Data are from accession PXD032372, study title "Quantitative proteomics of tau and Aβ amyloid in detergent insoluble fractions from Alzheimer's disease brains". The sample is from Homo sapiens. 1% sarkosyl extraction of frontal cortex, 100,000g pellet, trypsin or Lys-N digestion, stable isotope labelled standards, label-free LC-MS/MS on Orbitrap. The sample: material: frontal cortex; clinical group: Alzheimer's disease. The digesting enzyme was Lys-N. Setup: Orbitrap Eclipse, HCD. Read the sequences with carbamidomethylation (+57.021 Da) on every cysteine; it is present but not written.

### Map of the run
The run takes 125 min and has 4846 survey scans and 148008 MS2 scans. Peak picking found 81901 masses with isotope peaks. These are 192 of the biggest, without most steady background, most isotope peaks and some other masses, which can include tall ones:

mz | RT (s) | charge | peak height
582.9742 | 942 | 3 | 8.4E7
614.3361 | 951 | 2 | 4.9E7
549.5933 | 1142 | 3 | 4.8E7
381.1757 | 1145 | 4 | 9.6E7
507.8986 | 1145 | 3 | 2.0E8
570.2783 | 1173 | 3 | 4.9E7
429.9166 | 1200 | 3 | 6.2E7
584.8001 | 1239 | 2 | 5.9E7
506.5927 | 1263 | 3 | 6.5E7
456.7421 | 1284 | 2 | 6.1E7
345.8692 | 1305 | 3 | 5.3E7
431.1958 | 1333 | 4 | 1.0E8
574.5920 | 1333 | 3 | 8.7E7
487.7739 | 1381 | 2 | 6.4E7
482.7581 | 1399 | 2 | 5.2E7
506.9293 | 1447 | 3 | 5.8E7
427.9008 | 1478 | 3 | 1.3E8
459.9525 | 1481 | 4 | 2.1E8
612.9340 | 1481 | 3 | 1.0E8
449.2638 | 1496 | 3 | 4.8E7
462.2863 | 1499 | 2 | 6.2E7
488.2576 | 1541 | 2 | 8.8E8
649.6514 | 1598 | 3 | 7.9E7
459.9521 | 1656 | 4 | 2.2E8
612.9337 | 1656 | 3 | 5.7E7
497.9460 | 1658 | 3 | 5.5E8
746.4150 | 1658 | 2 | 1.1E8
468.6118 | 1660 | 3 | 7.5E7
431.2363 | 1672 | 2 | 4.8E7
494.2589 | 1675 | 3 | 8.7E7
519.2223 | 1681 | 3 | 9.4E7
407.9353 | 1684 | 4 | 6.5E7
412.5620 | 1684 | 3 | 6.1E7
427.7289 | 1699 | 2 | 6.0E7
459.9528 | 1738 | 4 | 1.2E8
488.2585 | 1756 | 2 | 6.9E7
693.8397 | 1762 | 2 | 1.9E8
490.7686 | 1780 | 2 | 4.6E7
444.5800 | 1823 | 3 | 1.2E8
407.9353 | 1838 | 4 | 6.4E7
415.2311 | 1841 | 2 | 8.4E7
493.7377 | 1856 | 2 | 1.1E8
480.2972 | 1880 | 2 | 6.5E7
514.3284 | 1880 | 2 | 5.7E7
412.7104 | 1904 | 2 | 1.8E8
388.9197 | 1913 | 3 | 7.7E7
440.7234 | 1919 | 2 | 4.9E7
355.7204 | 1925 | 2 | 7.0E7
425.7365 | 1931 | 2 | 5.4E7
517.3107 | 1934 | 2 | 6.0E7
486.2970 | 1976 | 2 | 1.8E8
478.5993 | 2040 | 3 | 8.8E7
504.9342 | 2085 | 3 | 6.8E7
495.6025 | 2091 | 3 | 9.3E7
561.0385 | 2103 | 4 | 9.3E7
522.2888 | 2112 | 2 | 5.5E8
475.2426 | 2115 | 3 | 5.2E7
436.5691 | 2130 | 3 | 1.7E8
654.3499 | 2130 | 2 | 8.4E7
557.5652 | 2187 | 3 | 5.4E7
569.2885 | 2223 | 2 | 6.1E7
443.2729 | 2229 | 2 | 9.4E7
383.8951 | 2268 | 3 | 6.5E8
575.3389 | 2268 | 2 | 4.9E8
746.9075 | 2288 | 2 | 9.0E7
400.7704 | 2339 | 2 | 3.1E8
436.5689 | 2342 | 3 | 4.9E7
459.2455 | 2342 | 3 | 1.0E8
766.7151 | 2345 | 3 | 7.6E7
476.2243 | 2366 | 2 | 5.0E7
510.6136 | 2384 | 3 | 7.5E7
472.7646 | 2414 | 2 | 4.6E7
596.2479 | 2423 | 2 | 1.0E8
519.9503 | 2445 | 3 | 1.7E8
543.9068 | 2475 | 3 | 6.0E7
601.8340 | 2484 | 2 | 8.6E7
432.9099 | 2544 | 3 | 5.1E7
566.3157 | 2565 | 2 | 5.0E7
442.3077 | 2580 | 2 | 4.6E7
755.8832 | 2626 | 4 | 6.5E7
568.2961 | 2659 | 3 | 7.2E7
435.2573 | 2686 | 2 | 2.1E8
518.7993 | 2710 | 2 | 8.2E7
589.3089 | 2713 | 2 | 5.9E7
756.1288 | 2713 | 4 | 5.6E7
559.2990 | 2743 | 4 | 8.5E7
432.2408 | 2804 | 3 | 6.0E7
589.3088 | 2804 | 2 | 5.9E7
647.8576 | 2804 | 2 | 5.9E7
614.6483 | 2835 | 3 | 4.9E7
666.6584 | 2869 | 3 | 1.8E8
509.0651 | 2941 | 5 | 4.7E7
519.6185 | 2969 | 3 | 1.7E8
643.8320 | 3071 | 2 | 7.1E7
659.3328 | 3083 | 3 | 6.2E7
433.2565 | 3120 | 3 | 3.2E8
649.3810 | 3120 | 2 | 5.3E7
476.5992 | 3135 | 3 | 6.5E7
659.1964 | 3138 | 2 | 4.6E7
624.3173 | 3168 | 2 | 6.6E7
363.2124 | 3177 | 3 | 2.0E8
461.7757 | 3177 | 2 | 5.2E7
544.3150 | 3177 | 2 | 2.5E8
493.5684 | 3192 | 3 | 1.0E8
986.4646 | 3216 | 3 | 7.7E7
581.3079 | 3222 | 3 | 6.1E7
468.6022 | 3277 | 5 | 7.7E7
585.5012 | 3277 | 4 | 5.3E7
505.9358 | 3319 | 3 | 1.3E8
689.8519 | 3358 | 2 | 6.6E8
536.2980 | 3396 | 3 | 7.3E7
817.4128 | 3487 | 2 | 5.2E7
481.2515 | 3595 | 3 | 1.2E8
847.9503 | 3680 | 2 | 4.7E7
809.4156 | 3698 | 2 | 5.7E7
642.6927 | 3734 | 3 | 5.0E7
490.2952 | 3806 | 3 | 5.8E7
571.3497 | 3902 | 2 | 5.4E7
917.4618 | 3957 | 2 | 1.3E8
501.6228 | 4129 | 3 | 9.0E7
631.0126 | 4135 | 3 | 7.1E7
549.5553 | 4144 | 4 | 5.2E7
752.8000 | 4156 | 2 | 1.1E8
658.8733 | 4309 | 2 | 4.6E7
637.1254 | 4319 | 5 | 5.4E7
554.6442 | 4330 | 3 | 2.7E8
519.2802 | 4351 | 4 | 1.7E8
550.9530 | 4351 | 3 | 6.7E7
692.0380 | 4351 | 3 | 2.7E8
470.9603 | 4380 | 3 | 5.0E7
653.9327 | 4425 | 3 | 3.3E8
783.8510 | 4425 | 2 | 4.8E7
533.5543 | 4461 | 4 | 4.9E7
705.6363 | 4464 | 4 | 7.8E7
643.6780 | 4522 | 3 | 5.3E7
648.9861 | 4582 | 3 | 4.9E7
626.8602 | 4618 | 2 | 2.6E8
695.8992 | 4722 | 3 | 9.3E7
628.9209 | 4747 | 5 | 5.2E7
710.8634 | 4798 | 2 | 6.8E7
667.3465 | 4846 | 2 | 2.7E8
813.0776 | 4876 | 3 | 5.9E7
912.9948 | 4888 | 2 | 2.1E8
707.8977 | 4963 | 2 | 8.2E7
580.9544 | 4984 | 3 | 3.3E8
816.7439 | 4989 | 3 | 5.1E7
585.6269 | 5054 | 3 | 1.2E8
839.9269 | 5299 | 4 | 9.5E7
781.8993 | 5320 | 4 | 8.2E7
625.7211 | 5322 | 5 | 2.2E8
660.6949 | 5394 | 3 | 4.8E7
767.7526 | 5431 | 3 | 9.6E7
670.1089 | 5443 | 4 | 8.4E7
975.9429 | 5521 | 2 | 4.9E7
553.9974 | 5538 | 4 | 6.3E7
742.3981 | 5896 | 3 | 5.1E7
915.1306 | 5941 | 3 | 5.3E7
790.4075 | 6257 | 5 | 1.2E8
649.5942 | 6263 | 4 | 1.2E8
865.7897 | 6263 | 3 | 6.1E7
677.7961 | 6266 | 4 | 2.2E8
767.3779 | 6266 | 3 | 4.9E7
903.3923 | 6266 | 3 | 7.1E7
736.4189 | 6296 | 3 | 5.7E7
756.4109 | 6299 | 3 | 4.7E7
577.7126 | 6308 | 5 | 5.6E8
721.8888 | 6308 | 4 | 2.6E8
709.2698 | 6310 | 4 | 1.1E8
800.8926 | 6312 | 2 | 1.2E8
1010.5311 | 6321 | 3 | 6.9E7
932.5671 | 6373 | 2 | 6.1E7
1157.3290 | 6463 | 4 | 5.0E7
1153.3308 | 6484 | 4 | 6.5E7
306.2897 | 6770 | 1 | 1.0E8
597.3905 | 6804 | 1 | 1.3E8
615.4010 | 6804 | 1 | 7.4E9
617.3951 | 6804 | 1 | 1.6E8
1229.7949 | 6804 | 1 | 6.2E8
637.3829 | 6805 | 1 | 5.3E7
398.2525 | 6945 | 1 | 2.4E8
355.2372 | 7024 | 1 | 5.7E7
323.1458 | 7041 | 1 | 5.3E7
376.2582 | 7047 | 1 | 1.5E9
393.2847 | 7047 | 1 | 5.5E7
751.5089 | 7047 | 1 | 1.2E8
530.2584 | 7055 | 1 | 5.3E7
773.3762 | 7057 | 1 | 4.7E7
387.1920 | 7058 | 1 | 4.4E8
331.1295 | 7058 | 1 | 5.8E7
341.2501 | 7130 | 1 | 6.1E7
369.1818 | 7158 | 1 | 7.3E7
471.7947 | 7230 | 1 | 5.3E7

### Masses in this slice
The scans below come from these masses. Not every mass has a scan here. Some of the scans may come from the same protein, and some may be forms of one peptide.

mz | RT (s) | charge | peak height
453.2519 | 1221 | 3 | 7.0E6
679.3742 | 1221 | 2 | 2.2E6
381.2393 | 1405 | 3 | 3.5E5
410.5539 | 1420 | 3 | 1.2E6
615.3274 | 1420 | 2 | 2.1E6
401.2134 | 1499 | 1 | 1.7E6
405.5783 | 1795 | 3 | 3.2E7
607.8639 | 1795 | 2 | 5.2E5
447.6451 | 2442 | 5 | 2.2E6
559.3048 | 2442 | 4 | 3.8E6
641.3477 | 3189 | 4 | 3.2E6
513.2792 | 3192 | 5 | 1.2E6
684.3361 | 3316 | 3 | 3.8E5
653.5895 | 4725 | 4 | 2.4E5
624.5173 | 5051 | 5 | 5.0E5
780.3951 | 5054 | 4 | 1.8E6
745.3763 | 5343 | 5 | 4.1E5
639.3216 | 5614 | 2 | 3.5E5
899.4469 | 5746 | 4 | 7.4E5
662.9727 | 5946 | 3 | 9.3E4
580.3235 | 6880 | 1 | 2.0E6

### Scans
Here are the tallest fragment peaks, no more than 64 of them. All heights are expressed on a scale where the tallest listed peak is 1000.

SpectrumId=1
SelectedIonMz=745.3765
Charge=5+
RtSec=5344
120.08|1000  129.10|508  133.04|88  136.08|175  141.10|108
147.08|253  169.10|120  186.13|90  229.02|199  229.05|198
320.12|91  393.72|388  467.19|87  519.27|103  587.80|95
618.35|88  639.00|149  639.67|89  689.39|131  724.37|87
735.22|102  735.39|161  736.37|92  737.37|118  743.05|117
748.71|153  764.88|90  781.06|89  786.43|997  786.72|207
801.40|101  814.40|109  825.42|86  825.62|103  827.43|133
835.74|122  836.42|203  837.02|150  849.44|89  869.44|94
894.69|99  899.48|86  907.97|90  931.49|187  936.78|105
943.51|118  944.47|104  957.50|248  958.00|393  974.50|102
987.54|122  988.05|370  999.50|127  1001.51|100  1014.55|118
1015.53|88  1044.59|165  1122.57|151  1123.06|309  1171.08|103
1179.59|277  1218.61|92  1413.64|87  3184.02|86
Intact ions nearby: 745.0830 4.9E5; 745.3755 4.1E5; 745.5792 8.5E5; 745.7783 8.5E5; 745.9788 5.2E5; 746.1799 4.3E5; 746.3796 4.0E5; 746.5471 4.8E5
Putative peptide: KAAMRETWLSENQRLVSQDNFGFDLPAVEAATK
Assignment confidence: 90%
Could also be: none
Source protein: Spectrin beta chain, non-erythrocytic 1 (SPTBN1, Q01082)
Fragment matches: F immonium (120.08); y1-H2O (129.10); int PA-CO (141.10); int PA (169.10); int GFD (320.12); y8^2 (393.72); int FGFD (467.19); y5 (519.27); b10^2 (587.80); y6 (618.35); y7 (689.39); b19^3 (748.71); b13-NH3^2 (764.88); y8 (786.43); b20^3 (786.72); b21^3 (835.74); b15^2 (907.97); b16^2 (957.50); b16^2 M+1 (958.00); b8 (974.50); y10 (1014.55); b19^2 (1122.57); b20-NH3^2 (1171.08); b20^2 (1179.59); y12 (1218.61)

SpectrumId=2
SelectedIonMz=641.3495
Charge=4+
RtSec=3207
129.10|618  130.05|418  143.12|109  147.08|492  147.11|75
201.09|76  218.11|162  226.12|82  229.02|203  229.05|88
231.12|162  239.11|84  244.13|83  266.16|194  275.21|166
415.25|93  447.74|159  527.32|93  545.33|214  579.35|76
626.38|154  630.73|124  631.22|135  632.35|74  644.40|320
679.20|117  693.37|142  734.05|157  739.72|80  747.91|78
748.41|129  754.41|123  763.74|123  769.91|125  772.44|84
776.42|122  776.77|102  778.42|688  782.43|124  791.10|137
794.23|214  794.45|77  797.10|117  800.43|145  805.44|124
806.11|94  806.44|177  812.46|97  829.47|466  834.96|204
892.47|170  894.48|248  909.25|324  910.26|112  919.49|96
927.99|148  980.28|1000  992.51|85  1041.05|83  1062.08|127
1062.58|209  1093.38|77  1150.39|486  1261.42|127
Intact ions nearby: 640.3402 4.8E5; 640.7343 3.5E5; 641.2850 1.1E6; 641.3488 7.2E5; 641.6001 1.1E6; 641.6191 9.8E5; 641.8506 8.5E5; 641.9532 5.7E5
Putative peptide: KHTLVEADIGIQAERVRGVNASAQ
Assignment confidence: 90%
Could also be: none
Source protein: Spectrin beta chain, non-erythrocytic 1 (SPTBN1, Q01082)
Fragment matches: y1-NH3 (130.05); y1 (147.08); y2-NH3 (201.09); y2 (218.11); b2 (266.16); b8^2 (447.74); b5 (579.35); y13^2 (693.37); y15-NH3^2 (769.91); y15^2 (778.42); b22^3 (782.43); b23^3 (806.11); b23^3 M+1 (806.44); y16^2 (834.96); y17^2 (892.47); b8 (894.48); y18-NH3^2 (919.49); y18^2 (927.99); y19^2 (992.51)

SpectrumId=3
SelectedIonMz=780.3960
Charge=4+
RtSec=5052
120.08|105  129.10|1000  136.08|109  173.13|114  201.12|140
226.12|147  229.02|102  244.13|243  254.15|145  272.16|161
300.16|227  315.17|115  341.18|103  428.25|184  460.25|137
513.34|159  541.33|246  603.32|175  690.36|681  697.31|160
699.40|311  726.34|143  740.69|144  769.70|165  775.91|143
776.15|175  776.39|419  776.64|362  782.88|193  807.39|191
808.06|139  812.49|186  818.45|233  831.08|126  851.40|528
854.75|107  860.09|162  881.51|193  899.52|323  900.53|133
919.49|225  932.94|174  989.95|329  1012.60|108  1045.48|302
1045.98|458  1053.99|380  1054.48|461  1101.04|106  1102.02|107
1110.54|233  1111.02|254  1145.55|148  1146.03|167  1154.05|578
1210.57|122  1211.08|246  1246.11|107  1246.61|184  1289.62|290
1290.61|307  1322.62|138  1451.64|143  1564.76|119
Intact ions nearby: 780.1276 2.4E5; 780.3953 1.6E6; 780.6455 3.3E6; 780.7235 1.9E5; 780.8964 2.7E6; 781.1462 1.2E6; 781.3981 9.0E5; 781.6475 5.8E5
Putative peptide: KDALLSALSIQNYHLECNETKSWIRE
Assignment confidence: 99%
Could also be: none
Source protein: Spectrin beta chain, non-erythrocytic 1 (SPTBN1, Q01082)
Fragment matches: Y immonium (136.08); int LS-CO (173.13); int LS (201.12); b2-H2O (226.12); b2 (244.13); int LSA-H2O (254.15); int LSA (272.16); int DAL (300.16); b3 (315.17); b4 (428.25); y7^2 (460.25); a5 (513.34); b5 (541.33); y4 (603.32); y5 (690.36); b7 (699.40); y11^2 (726.34); y17^3 (740.69); y18^3 (769.70); precursor-H2O^4 (775.91); precursor-NH3^4 (776.15); precursor-NH3^4 M+1 (776.39); precursor-NH3^4 M+2 (776.64); y12^2 (782.88); y19^3 (807.39); b8 (812.49); y6 (818.45); y20^3 (831.08); y13^2 (851.40); y21^3 (860.09); b9-H2O (881.51); b9 (899.52); y7 (919.49); y14^2 (932.94); y15^2 (989.95); b10 (1012.60); y16-NH3^2 (1045.48); y16-NH3^2 M+1 (1045.98); y16^2 (1053.99); y17-NH3^2 (1102.02); y17^2 (1110.54); y9-NH3 (1145.55); y18^2 (1154.05); y19^2 (1210.57); y19^2 M+1 (1211.08); y20^2 (1246.11); y20^2 M+1 (1246.61); y21^2 (1289.62); y10 (1322.62); y11 (1451.64); y12 (1564.76)

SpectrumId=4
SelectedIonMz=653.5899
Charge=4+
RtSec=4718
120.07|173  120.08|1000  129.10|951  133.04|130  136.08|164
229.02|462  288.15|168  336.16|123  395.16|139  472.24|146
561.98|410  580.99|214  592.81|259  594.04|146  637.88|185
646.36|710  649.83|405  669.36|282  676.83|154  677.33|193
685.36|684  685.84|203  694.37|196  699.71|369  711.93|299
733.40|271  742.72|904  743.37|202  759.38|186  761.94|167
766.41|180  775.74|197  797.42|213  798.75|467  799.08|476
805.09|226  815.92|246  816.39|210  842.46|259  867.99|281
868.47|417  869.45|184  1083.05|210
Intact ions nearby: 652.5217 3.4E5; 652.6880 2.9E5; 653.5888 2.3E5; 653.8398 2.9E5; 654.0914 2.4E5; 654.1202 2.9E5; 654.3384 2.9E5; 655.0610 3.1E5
Putative peptide: KKSNAHYNLQNAFNLAEQHLGLT
Assignment confidence: 90%
Could also be: none
Source protein: Spectrin beta chain, non-erythrocytic 1 (SPTBN1, Q01082)
Fragment matches: y1 (120.07); F immonium (120.08); b2^2 (129.10); Y immonium (136.08); b8^2 (472.24); b10^2 (592.81); b11^2 (649.83); b12-NH3^2 (676.83); b12-NH3^2 M+1 (677.33); b12^2 (685.36); y7 (797.42); b14^2 (815.92); y8 (868.47)

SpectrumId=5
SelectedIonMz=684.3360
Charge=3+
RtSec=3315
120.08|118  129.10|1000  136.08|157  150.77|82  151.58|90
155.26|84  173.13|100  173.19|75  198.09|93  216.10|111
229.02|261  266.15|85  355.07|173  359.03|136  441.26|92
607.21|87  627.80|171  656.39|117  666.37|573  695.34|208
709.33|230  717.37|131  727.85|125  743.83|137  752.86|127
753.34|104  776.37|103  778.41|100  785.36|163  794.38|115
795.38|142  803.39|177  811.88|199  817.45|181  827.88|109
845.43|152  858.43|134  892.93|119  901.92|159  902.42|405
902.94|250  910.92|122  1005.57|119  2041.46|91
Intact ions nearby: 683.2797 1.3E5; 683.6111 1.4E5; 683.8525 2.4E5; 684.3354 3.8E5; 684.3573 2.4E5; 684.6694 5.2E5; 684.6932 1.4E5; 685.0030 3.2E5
Putative peptide: KIVSSSDVGHDEYSTQSLV
Assignment confidence: 90%
Could also be: none
Source protein: Spectrin beta chain, non-erythrocytic 1 (SPTBN1, Q01082)
Fragment matches: Y immonium (136.08); b12^2 (627.80); b13^2 (709.33); b7 (717.37); b14-H2O^2 (743.83); b14^2 (752.86); b15-H2O^2 (794.38); b17-H2O^2 (901.92); b17^2 (910.92)

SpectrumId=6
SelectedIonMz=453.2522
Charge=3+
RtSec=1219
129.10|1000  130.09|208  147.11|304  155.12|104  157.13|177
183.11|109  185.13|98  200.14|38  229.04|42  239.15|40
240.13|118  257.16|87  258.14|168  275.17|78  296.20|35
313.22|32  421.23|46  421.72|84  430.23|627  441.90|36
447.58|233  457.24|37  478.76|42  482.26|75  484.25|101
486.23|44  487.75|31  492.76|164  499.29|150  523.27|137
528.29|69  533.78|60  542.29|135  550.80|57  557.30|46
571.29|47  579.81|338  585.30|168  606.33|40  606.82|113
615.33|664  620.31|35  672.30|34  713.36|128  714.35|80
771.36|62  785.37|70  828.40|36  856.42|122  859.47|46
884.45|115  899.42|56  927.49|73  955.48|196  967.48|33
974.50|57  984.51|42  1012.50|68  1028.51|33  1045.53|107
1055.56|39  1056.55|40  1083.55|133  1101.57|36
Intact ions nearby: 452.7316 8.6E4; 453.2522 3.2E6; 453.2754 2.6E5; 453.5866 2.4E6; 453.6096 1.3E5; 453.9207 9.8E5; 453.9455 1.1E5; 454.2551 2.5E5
Putative peptide: KALADEREAVQK
Assignment confidence: 99%
Could also be: none
Source protein: Spectrin beta chain, non-erythrocytic 1 (SPTBN1, Q01082) (or a close relative)
Fragment matches: y1-H2O (129.10); y1-NH3 (130.09); y1 (147.11); int AL-CO (157.13); b2-NH3 (183.11); int AL (185.13); b2 (200.14); y2-H2O (257.16); y2-NH3 (258.14); y2 (275.17); b3-NH3 (296.20); b3 (313.22); y7-H2O^2 (421.23); y7-NH3^2 (421.72); y7^2 (430.23); precursor-NH3^3 (447.58); b8^2 (457.24); b5-NH3 (482.26); b9-NH3^2 (484.25); int EREA (486.23); y8^2 (487.75); b9^2 (492.76); b5 (499.29); y9^2 (523.27); b10-NH3^2 (533.78); b10^2 (542.29); y10-NH3^2 (571.29); y10^2 (579.81); y11-NH3^2 (606.82); y11^2 (615.33); y7 (859.47); b9-NH3 (967.48); y8 (974.50); b9 (984.51); y9-NH3 (1028.51); y9 (1045.53)

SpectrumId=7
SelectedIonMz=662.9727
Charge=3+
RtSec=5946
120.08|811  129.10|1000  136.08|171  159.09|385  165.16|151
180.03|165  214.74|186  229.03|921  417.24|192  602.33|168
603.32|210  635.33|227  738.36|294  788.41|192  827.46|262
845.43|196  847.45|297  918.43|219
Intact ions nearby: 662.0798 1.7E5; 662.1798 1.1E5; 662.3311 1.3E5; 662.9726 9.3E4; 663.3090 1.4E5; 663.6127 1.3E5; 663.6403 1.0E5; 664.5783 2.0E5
Putative peptide: KFFWEMAEEEGWIRE
Assignment confidence: 90%
Could also be: none
Source protein: Spectrin beta chain, non-erythrocytic 1 (SPTBN1, Q01082)
Fragment matches: F immonium (120.08); W immonium (159.09); y3 (417.24); y4 (603.32); b5 (738.36); y7 (918.43)

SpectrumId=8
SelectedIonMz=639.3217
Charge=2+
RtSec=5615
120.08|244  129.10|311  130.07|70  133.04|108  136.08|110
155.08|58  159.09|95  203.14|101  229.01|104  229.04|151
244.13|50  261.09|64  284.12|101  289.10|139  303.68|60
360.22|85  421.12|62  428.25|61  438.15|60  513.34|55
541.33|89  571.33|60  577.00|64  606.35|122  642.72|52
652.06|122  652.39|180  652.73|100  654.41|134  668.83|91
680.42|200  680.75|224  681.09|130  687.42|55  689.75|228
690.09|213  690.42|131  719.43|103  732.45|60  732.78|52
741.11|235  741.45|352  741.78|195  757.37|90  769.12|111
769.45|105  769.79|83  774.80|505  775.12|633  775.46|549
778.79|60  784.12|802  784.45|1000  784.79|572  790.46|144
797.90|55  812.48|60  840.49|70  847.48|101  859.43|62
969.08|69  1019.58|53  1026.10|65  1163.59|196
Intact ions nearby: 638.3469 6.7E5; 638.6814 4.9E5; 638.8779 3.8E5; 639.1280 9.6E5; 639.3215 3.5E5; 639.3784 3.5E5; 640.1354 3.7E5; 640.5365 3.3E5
Putative peptide: KDALLLWCQM
Assignment confidence: 90%
Could also be: none
Source protein: Spectrin beta chain, non-erythrocytic 1 (SPTBN1, Q01082) (or a close relative)
Fragment matches: C(cam) immonium (133.04); W immonium (159.09); b2 (244.13); y2-NH3 (261.09); y3-NH3 (421.12); b4 (428.25); y3 (438.15); a5 (513.34); b5 (541.33); b6 (654.41); b7 (840.49)

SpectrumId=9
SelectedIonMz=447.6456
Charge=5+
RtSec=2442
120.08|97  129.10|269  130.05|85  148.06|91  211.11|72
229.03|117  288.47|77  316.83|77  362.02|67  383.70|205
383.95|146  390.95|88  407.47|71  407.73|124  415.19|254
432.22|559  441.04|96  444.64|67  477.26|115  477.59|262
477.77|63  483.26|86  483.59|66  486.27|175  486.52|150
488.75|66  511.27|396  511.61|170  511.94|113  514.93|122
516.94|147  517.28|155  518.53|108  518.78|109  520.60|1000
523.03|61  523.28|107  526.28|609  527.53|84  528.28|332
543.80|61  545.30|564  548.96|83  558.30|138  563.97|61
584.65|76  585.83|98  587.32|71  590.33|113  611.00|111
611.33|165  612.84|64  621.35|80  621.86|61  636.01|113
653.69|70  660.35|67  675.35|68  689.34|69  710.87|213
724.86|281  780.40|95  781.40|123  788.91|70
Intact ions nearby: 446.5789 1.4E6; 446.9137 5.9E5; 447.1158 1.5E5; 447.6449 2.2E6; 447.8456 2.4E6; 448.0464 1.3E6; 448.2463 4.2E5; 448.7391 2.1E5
Putative peptide: KAEHERELALRNELIRQE
Assignment confidence: 99%
Could also be: none
Source protein: Spectrin beta chain, non-erythrocytic 1 (SPTBN1, Q01082)
Fragment matches: y1-H2O (130.05); y1 (148.06); y3-NH3 (415.19); y3 (432.22); b12^3 (483.26); b8-NH3^2 (488.75); b13^3 (526.28); y4-NH3 (528.28); y4 (545.30); b14^3 (563.97); y9^2 (585.83); y14^3 (590.33); y10-NH3^2 (612.84); y10^2 (621.35); y15^3 (636.01); b16^3 (653.69); b13-NH3^2 (780.40); b13^2 (788.91)

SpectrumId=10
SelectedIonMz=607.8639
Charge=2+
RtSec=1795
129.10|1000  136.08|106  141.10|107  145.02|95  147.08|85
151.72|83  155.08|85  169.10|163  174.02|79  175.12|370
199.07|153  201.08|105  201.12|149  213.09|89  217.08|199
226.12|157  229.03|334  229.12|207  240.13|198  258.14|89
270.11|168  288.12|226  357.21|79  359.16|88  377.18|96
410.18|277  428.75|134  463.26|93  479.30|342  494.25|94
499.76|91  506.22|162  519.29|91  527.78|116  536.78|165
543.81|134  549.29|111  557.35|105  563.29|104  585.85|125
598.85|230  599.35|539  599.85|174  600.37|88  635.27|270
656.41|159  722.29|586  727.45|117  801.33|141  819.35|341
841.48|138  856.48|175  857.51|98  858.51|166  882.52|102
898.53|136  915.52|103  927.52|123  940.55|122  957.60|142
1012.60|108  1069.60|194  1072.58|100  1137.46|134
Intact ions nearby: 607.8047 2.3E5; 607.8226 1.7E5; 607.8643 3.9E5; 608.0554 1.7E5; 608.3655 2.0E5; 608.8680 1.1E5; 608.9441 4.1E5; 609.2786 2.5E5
Putative peptide: KEVAELTRLR
Assignment confidence: 99%
Could also be: none
Source protein: Spectrin beta chain, non-erythrocytic 1 (SPTBN1, Q01082)
Fragment matches: y1 (175.12); b2-H2O (240.13); b2 (258.14); b3 (357.21); y8^2 (479.30); y9^2 (543.81); precursor-H2O^2 (598.85); precursor-NH3^2 (599.35); y7-NH3 (841.48); y7 (858.51); b8 (927.52); y8-NH3 (940.55); y8 (957.60); y9-NH3 (1069.60)
Likely interfering peptide: KKLIAGAESPQPASGSSPSEEDRS, 4+, precursor 607.80. Ions: y3 (377.18); y4 (506.22); y6 (722.29); y7 (819.35); b9 (898.53); y11 (1137.46)

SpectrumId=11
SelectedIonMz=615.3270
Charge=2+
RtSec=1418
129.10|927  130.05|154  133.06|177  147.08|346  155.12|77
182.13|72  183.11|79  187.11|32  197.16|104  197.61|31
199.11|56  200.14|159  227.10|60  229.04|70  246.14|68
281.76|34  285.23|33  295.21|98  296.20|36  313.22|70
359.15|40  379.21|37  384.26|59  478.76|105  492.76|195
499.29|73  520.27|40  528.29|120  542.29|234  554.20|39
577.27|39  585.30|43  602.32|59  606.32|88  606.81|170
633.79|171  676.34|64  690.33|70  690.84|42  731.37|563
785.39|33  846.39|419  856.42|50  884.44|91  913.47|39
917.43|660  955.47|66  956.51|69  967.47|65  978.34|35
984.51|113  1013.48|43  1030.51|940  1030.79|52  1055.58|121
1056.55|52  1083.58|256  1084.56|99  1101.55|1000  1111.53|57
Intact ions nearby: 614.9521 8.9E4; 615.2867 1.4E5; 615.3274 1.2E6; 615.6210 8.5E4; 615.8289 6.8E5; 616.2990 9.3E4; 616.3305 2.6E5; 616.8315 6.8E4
Relative to scan 6, the neutral mass is about 128.10 Da lighter. Shared peaks include scan 6's b2, b3, b5, b9, b9^2 and b10^2. Shifted by that mass: that scan's y2 to 147.08 (y1 here), y7 to 731.37 (y6 here), y8 to 846.39 (y7 here), y9 to 917.43 (y8 here).
Putative peptide: KALADEREAVQ
Assignment confidence: 99%
Could also be: none
Source protein: Spectrin beta chain, non-erythrocytic 1 (SPTBN1, Q01082) (or a close relative)
Fragment matches: y1-NH3 (130.05); y1 (147.08); b2-H2O (182.13); b2-NH3 (183.11); b2 (200.14); y2 (246.14); a3 (285.23); b3-H2O (295.21); b3-NH3 (296.20); b3 (313.22); b4 (384.26); b9^2 (492.76); b5 (499.29); b10^2 (542.29); y5-NH3 (585.30); y5 (602.32); precursor-H2O^2 (606.32); precursor-NH3^2 (606.81); y6 (731.37); y7 (846.39); b8 (913.47); y8 (917.43); b9 (984.51); y9-NH3 (1013.48); y9 (1030.51); a10 (1055.58); b10 (1083.58); y10 (1101.55)

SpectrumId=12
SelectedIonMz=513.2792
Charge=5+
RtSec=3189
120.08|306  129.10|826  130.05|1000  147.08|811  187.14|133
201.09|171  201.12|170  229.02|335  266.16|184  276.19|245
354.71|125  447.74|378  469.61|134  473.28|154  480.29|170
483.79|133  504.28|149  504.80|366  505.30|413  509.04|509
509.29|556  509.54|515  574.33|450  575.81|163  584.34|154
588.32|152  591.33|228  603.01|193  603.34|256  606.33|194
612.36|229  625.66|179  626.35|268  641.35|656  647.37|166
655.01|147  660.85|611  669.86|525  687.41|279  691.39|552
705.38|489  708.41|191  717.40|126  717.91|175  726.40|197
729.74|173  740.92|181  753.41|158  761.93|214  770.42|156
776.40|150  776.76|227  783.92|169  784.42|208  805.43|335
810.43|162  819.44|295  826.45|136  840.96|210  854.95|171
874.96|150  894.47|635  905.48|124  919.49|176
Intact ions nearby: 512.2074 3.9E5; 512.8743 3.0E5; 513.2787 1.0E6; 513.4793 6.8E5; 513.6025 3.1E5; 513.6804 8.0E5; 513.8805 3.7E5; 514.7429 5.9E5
Same neutral mass as scan 2, at another charge and at about the same time. Shared peaks include that scan's b2, b8, b8^2 and y1.
Putative peptide: KHTLVEADIGIQAERVRGVNASAQ
Assignment confidence: 90%
Could also be: none
Source protein: Spectrin beta chain, non-erythrocytic 1 (SPTBN1, Q01082)
Fragment matches: y1-NH3 (130.05); y1 (147.08); y2-NH3 (201.09); b2 (266.16); b6^2 (354.71); b8^2 (447.74); b4 (480.29); b9^2 (504.28); b6 (708.41); b20^3 (729.74); b14^2 (753.41); y16-NH3^2 (826.45); b8 (894.47); y18-NH3^2 (919.49)

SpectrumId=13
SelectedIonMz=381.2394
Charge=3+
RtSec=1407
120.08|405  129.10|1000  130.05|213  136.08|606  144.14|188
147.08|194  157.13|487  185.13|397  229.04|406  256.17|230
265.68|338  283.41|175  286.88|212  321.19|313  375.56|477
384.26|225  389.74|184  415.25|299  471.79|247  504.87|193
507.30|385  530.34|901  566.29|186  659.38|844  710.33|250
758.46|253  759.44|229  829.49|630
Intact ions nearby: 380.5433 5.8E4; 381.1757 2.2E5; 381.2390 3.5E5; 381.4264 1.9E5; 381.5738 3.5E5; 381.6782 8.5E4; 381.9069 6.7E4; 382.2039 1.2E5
Putative peptide: KALAVEGKRIG
Assignment confidence: 99%
Could also be: none
Source protein: Spectrin beta chain, non-erythrocytic 1 (SPTBN1, Q01082) (or a close relative)
Fragment matches: int AL-CO (157.13); int AL (185.13); int ALA (256.17); y5^2 (265.68); y6-H2O^2 (321.19); precursor-NH3^3 (375.56); b4 (384.26); y8^2 (415.25); y9^2 (471.79); y10^2 (507.30); y5 (530.34); y6 (659.38); y7 (758.46); y8 (829.49)

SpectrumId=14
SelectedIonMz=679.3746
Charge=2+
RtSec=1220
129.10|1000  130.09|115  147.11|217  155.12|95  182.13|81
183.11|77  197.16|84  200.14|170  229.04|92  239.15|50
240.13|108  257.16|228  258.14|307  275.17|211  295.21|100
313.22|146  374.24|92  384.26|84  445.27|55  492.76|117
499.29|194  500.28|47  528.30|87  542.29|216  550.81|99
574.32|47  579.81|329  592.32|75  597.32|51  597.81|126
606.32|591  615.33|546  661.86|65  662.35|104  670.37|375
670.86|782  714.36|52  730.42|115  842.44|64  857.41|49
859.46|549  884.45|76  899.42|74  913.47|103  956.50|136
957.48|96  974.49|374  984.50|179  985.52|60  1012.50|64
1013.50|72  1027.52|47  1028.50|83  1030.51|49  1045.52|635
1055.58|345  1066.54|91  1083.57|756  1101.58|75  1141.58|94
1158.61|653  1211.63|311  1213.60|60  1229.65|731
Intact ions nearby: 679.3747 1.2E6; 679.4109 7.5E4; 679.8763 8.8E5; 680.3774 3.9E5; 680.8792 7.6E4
Same neutral mass as scan 6, at another charge and at about the same time. Recurring here: scan 6's b10^2, y1, y2, y7, y8, y9, y10^2 and y11^2.
Putative peptide: KALADEREAVQK
Assignment confidence: 99%
Could also be: none
Source protein: Spectrin beta chain, non-erythrocytic 1 (SPTBN1, Q01082) (or a close relative)
Fragment matches: y1-H2O (129.10); y1-NH3 (130.09); y1 (147.11); b2-H2O (182.13); b2-NH3 (183.11); b2 (200.14); y2-H2O (257.16); y2-NH3 (258.14); y2 (275.17); b3-H2O (295.21); b3 (313.22); y3 (374.24); b4 (384.26); y4 (445.27); b9^2 (492.76); b5 (499.29); b10^2 (542.29); y5 (574.32); y10^2 (579.81); b11-NH3^2 (597.81); b11^2 (606.32); y11^2 (615.33); precursor-H2O^2 (670.37); precursor-NH3^2 (670.86); y6 (730.42); y7-NH3 (842.44); y7 (859.46); b8 (913.47); y8 (974.49); b9 (984.50); y9-H2O (1027.52); y9-NH3 (1028.50); y9 (1045.52); a10 (1055.58); b10-NH3 (1066.54); b10 (1083.57); y10-NH3 (1141.58); y10 (1158.61); b11 (1211.63); y11 (1229.65)

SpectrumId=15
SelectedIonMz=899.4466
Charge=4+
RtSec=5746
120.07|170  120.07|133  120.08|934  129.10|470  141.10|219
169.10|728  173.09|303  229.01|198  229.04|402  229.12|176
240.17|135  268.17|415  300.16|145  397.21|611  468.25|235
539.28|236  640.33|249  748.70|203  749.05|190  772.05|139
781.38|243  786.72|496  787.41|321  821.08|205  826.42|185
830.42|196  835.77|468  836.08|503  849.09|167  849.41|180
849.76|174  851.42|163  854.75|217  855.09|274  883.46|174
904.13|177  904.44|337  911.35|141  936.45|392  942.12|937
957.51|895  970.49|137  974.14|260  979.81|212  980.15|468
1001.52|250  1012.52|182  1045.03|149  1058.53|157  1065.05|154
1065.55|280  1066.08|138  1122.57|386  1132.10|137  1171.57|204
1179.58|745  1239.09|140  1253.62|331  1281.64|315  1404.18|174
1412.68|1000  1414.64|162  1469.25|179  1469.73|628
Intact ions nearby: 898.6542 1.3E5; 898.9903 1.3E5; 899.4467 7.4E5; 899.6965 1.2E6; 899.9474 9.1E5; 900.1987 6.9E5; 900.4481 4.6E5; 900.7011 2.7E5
Compared with scan 1, this peptide measures about 128.09 Da lighter. The peaks in common include that scan's b16^2, b19^2, b19^3, b20^2 and b20^3.
Putative peptide: KAAMRETWLSENQRLVSQDNFGFDLPAVEAAT
Assignment confidence: 90%
Could also be: none
Source protein: Spectrin beta chain, non-erythrocytic 1 (SPTBN1, Q01082)
Fragment matches: y1 (120.07); F immonium (120.08); y2-H2O (173.09); int PAV (268.17); int AVE (300.16); int DLPA (397.21); int PAVEA (468.25); int PAVEAA (539.28); y7-H2O (640.33); b19^3 (748.70); b20^3 (786.72); b14^2 (851.42); b22^3 (854.75); b24^3 (942.12); b16^2 (957.51); b25^3 (979.81); b25^3 M+1 (980.15); b18^2 (1065.05); b18^2 M+1 (1065.55); b19^2 (1122.57); b20^2 (1179.58); b22^2 (1281.64); y25^2 (1404.18); b24^2 (1412.68); b25^2 (1469.25)

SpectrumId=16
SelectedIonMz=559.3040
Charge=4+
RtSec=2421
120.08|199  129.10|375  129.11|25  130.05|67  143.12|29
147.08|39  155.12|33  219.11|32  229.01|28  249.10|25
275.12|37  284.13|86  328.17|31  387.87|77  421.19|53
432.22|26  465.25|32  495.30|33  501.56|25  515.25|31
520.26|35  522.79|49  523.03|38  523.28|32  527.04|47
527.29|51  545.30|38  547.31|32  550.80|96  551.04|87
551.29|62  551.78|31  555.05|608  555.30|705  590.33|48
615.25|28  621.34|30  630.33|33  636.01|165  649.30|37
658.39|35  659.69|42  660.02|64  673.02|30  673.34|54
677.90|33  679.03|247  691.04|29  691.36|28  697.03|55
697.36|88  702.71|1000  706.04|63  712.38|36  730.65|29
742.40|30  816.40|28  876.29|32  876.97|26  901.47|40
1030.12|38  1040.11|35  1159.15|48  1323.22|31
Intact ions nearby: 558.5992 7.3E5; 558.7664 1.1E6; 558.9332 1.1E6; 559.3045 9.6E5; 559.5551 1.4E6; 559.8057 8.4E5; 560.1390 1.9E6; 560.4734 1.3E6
Same neutral mass as scan 9, in a different charge state and at about the same time. Shared peaks include scan 9's y3, y4, y10^2, y14^3 and y15^3.
Putative peptide: KAEHERELALRNELIRQE
Assignment confidence: 99%
Could also be: none
Source protein: Spectrin beta chain, non-erythrocytic 1 (SPTBN1, Q01082)
Fragment matches: R immonium (129.11); y1-H2O (130.05); y3 (432.22); y4-H2O (527.29); y4 (545.30); y13^3 (547.31); precursor-NH3^4 (555.05); precursor-NH3^4 M+1 (555.30); y14^3 (590.33); y10^2 (621.34); y15^3 (636.01); y5 (658.39); y11^2 (677.90); y16^3 (679.03); y17^3 (702.71); y12^2 (742.40); y7 (901.47)

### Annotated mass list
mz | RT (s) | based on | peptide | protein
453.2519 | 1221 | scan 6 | KALADEREAVQK | SPTBN1 (or a close relative)
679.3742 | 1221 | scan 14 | KALADEREAVQK | SPTBN1 (or a close relative)
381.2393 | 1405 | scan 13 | KALAVEGKRIG | SPTBN1 (or a close relative)
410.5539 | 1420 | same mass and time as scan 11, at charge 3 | KALADEREAVQ | SPTBN1 (or a close relative)
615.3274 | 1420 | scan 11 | KALADEREAVQ | SPTBN1 (or a close relative)
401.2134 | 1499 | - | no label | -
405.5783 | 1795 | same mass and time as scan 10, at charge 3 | KEVAELTRLR | SPTBN1
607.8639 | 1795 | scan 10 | KEVAELTRLR | SPTBN1
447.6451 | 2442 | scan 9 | KAEHERELALRNELIRQE | SPTBN1
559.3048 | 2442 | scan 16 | KAEHERELALRNELIRQE | SPTBN1
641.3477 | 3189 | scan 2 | KHTLVEADIGIQAERVRGVNASAQ | SPTBN1
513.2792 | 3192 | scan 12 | KHTLVEADIGIQAERVRGVNASAQ | SPTBN1
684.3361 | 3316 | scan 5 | KIVSSSDVGHDEYSTQSLV | SPTBN1
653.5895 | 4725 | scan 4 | KKSNAHYNLQNAFNLAEQHLGLT | SPTBN1
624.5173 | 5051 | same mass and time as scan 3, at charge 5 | KDALLSALSIQNYHLECNETKSWIRE | SPTBN1
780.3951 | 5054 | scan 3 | KDALLSALSIQNYHLECNETKSWIRE | SPTBN1
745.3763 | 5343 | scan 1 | KAAMRETWLSENQRLVSQDNFGFDLPAVEAATK | SPTBN1
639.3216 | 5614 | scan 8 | KDALLLWCQM | SPTBN1 (or a close relative)
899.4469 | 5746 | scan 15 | KAAMRETWLSENQRLVSQDNFGFDLPAVEAAT | SPTBN1
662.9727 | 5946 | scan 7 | KFFWEMAEEEGWIRE | SPTBN1
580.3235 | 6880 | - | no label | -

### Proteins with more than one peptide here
- Scans 1, 2, 3, 4, 5, 6, 7, 8, 9, 10, 11, 12, 13, 14, 15 and 16: 13 peptides of Spectrin beta chain, non-erythrocytic 1 (SPTBN1, Q01082). These scans cover residues 46-57, 176-185, 226-248, 281-291, 401-418, 430-462, 569-592, 642-656, 765-783, 832-841 and 948-973 of its 2364 residues. 4 of the peptides could also come from a close relative.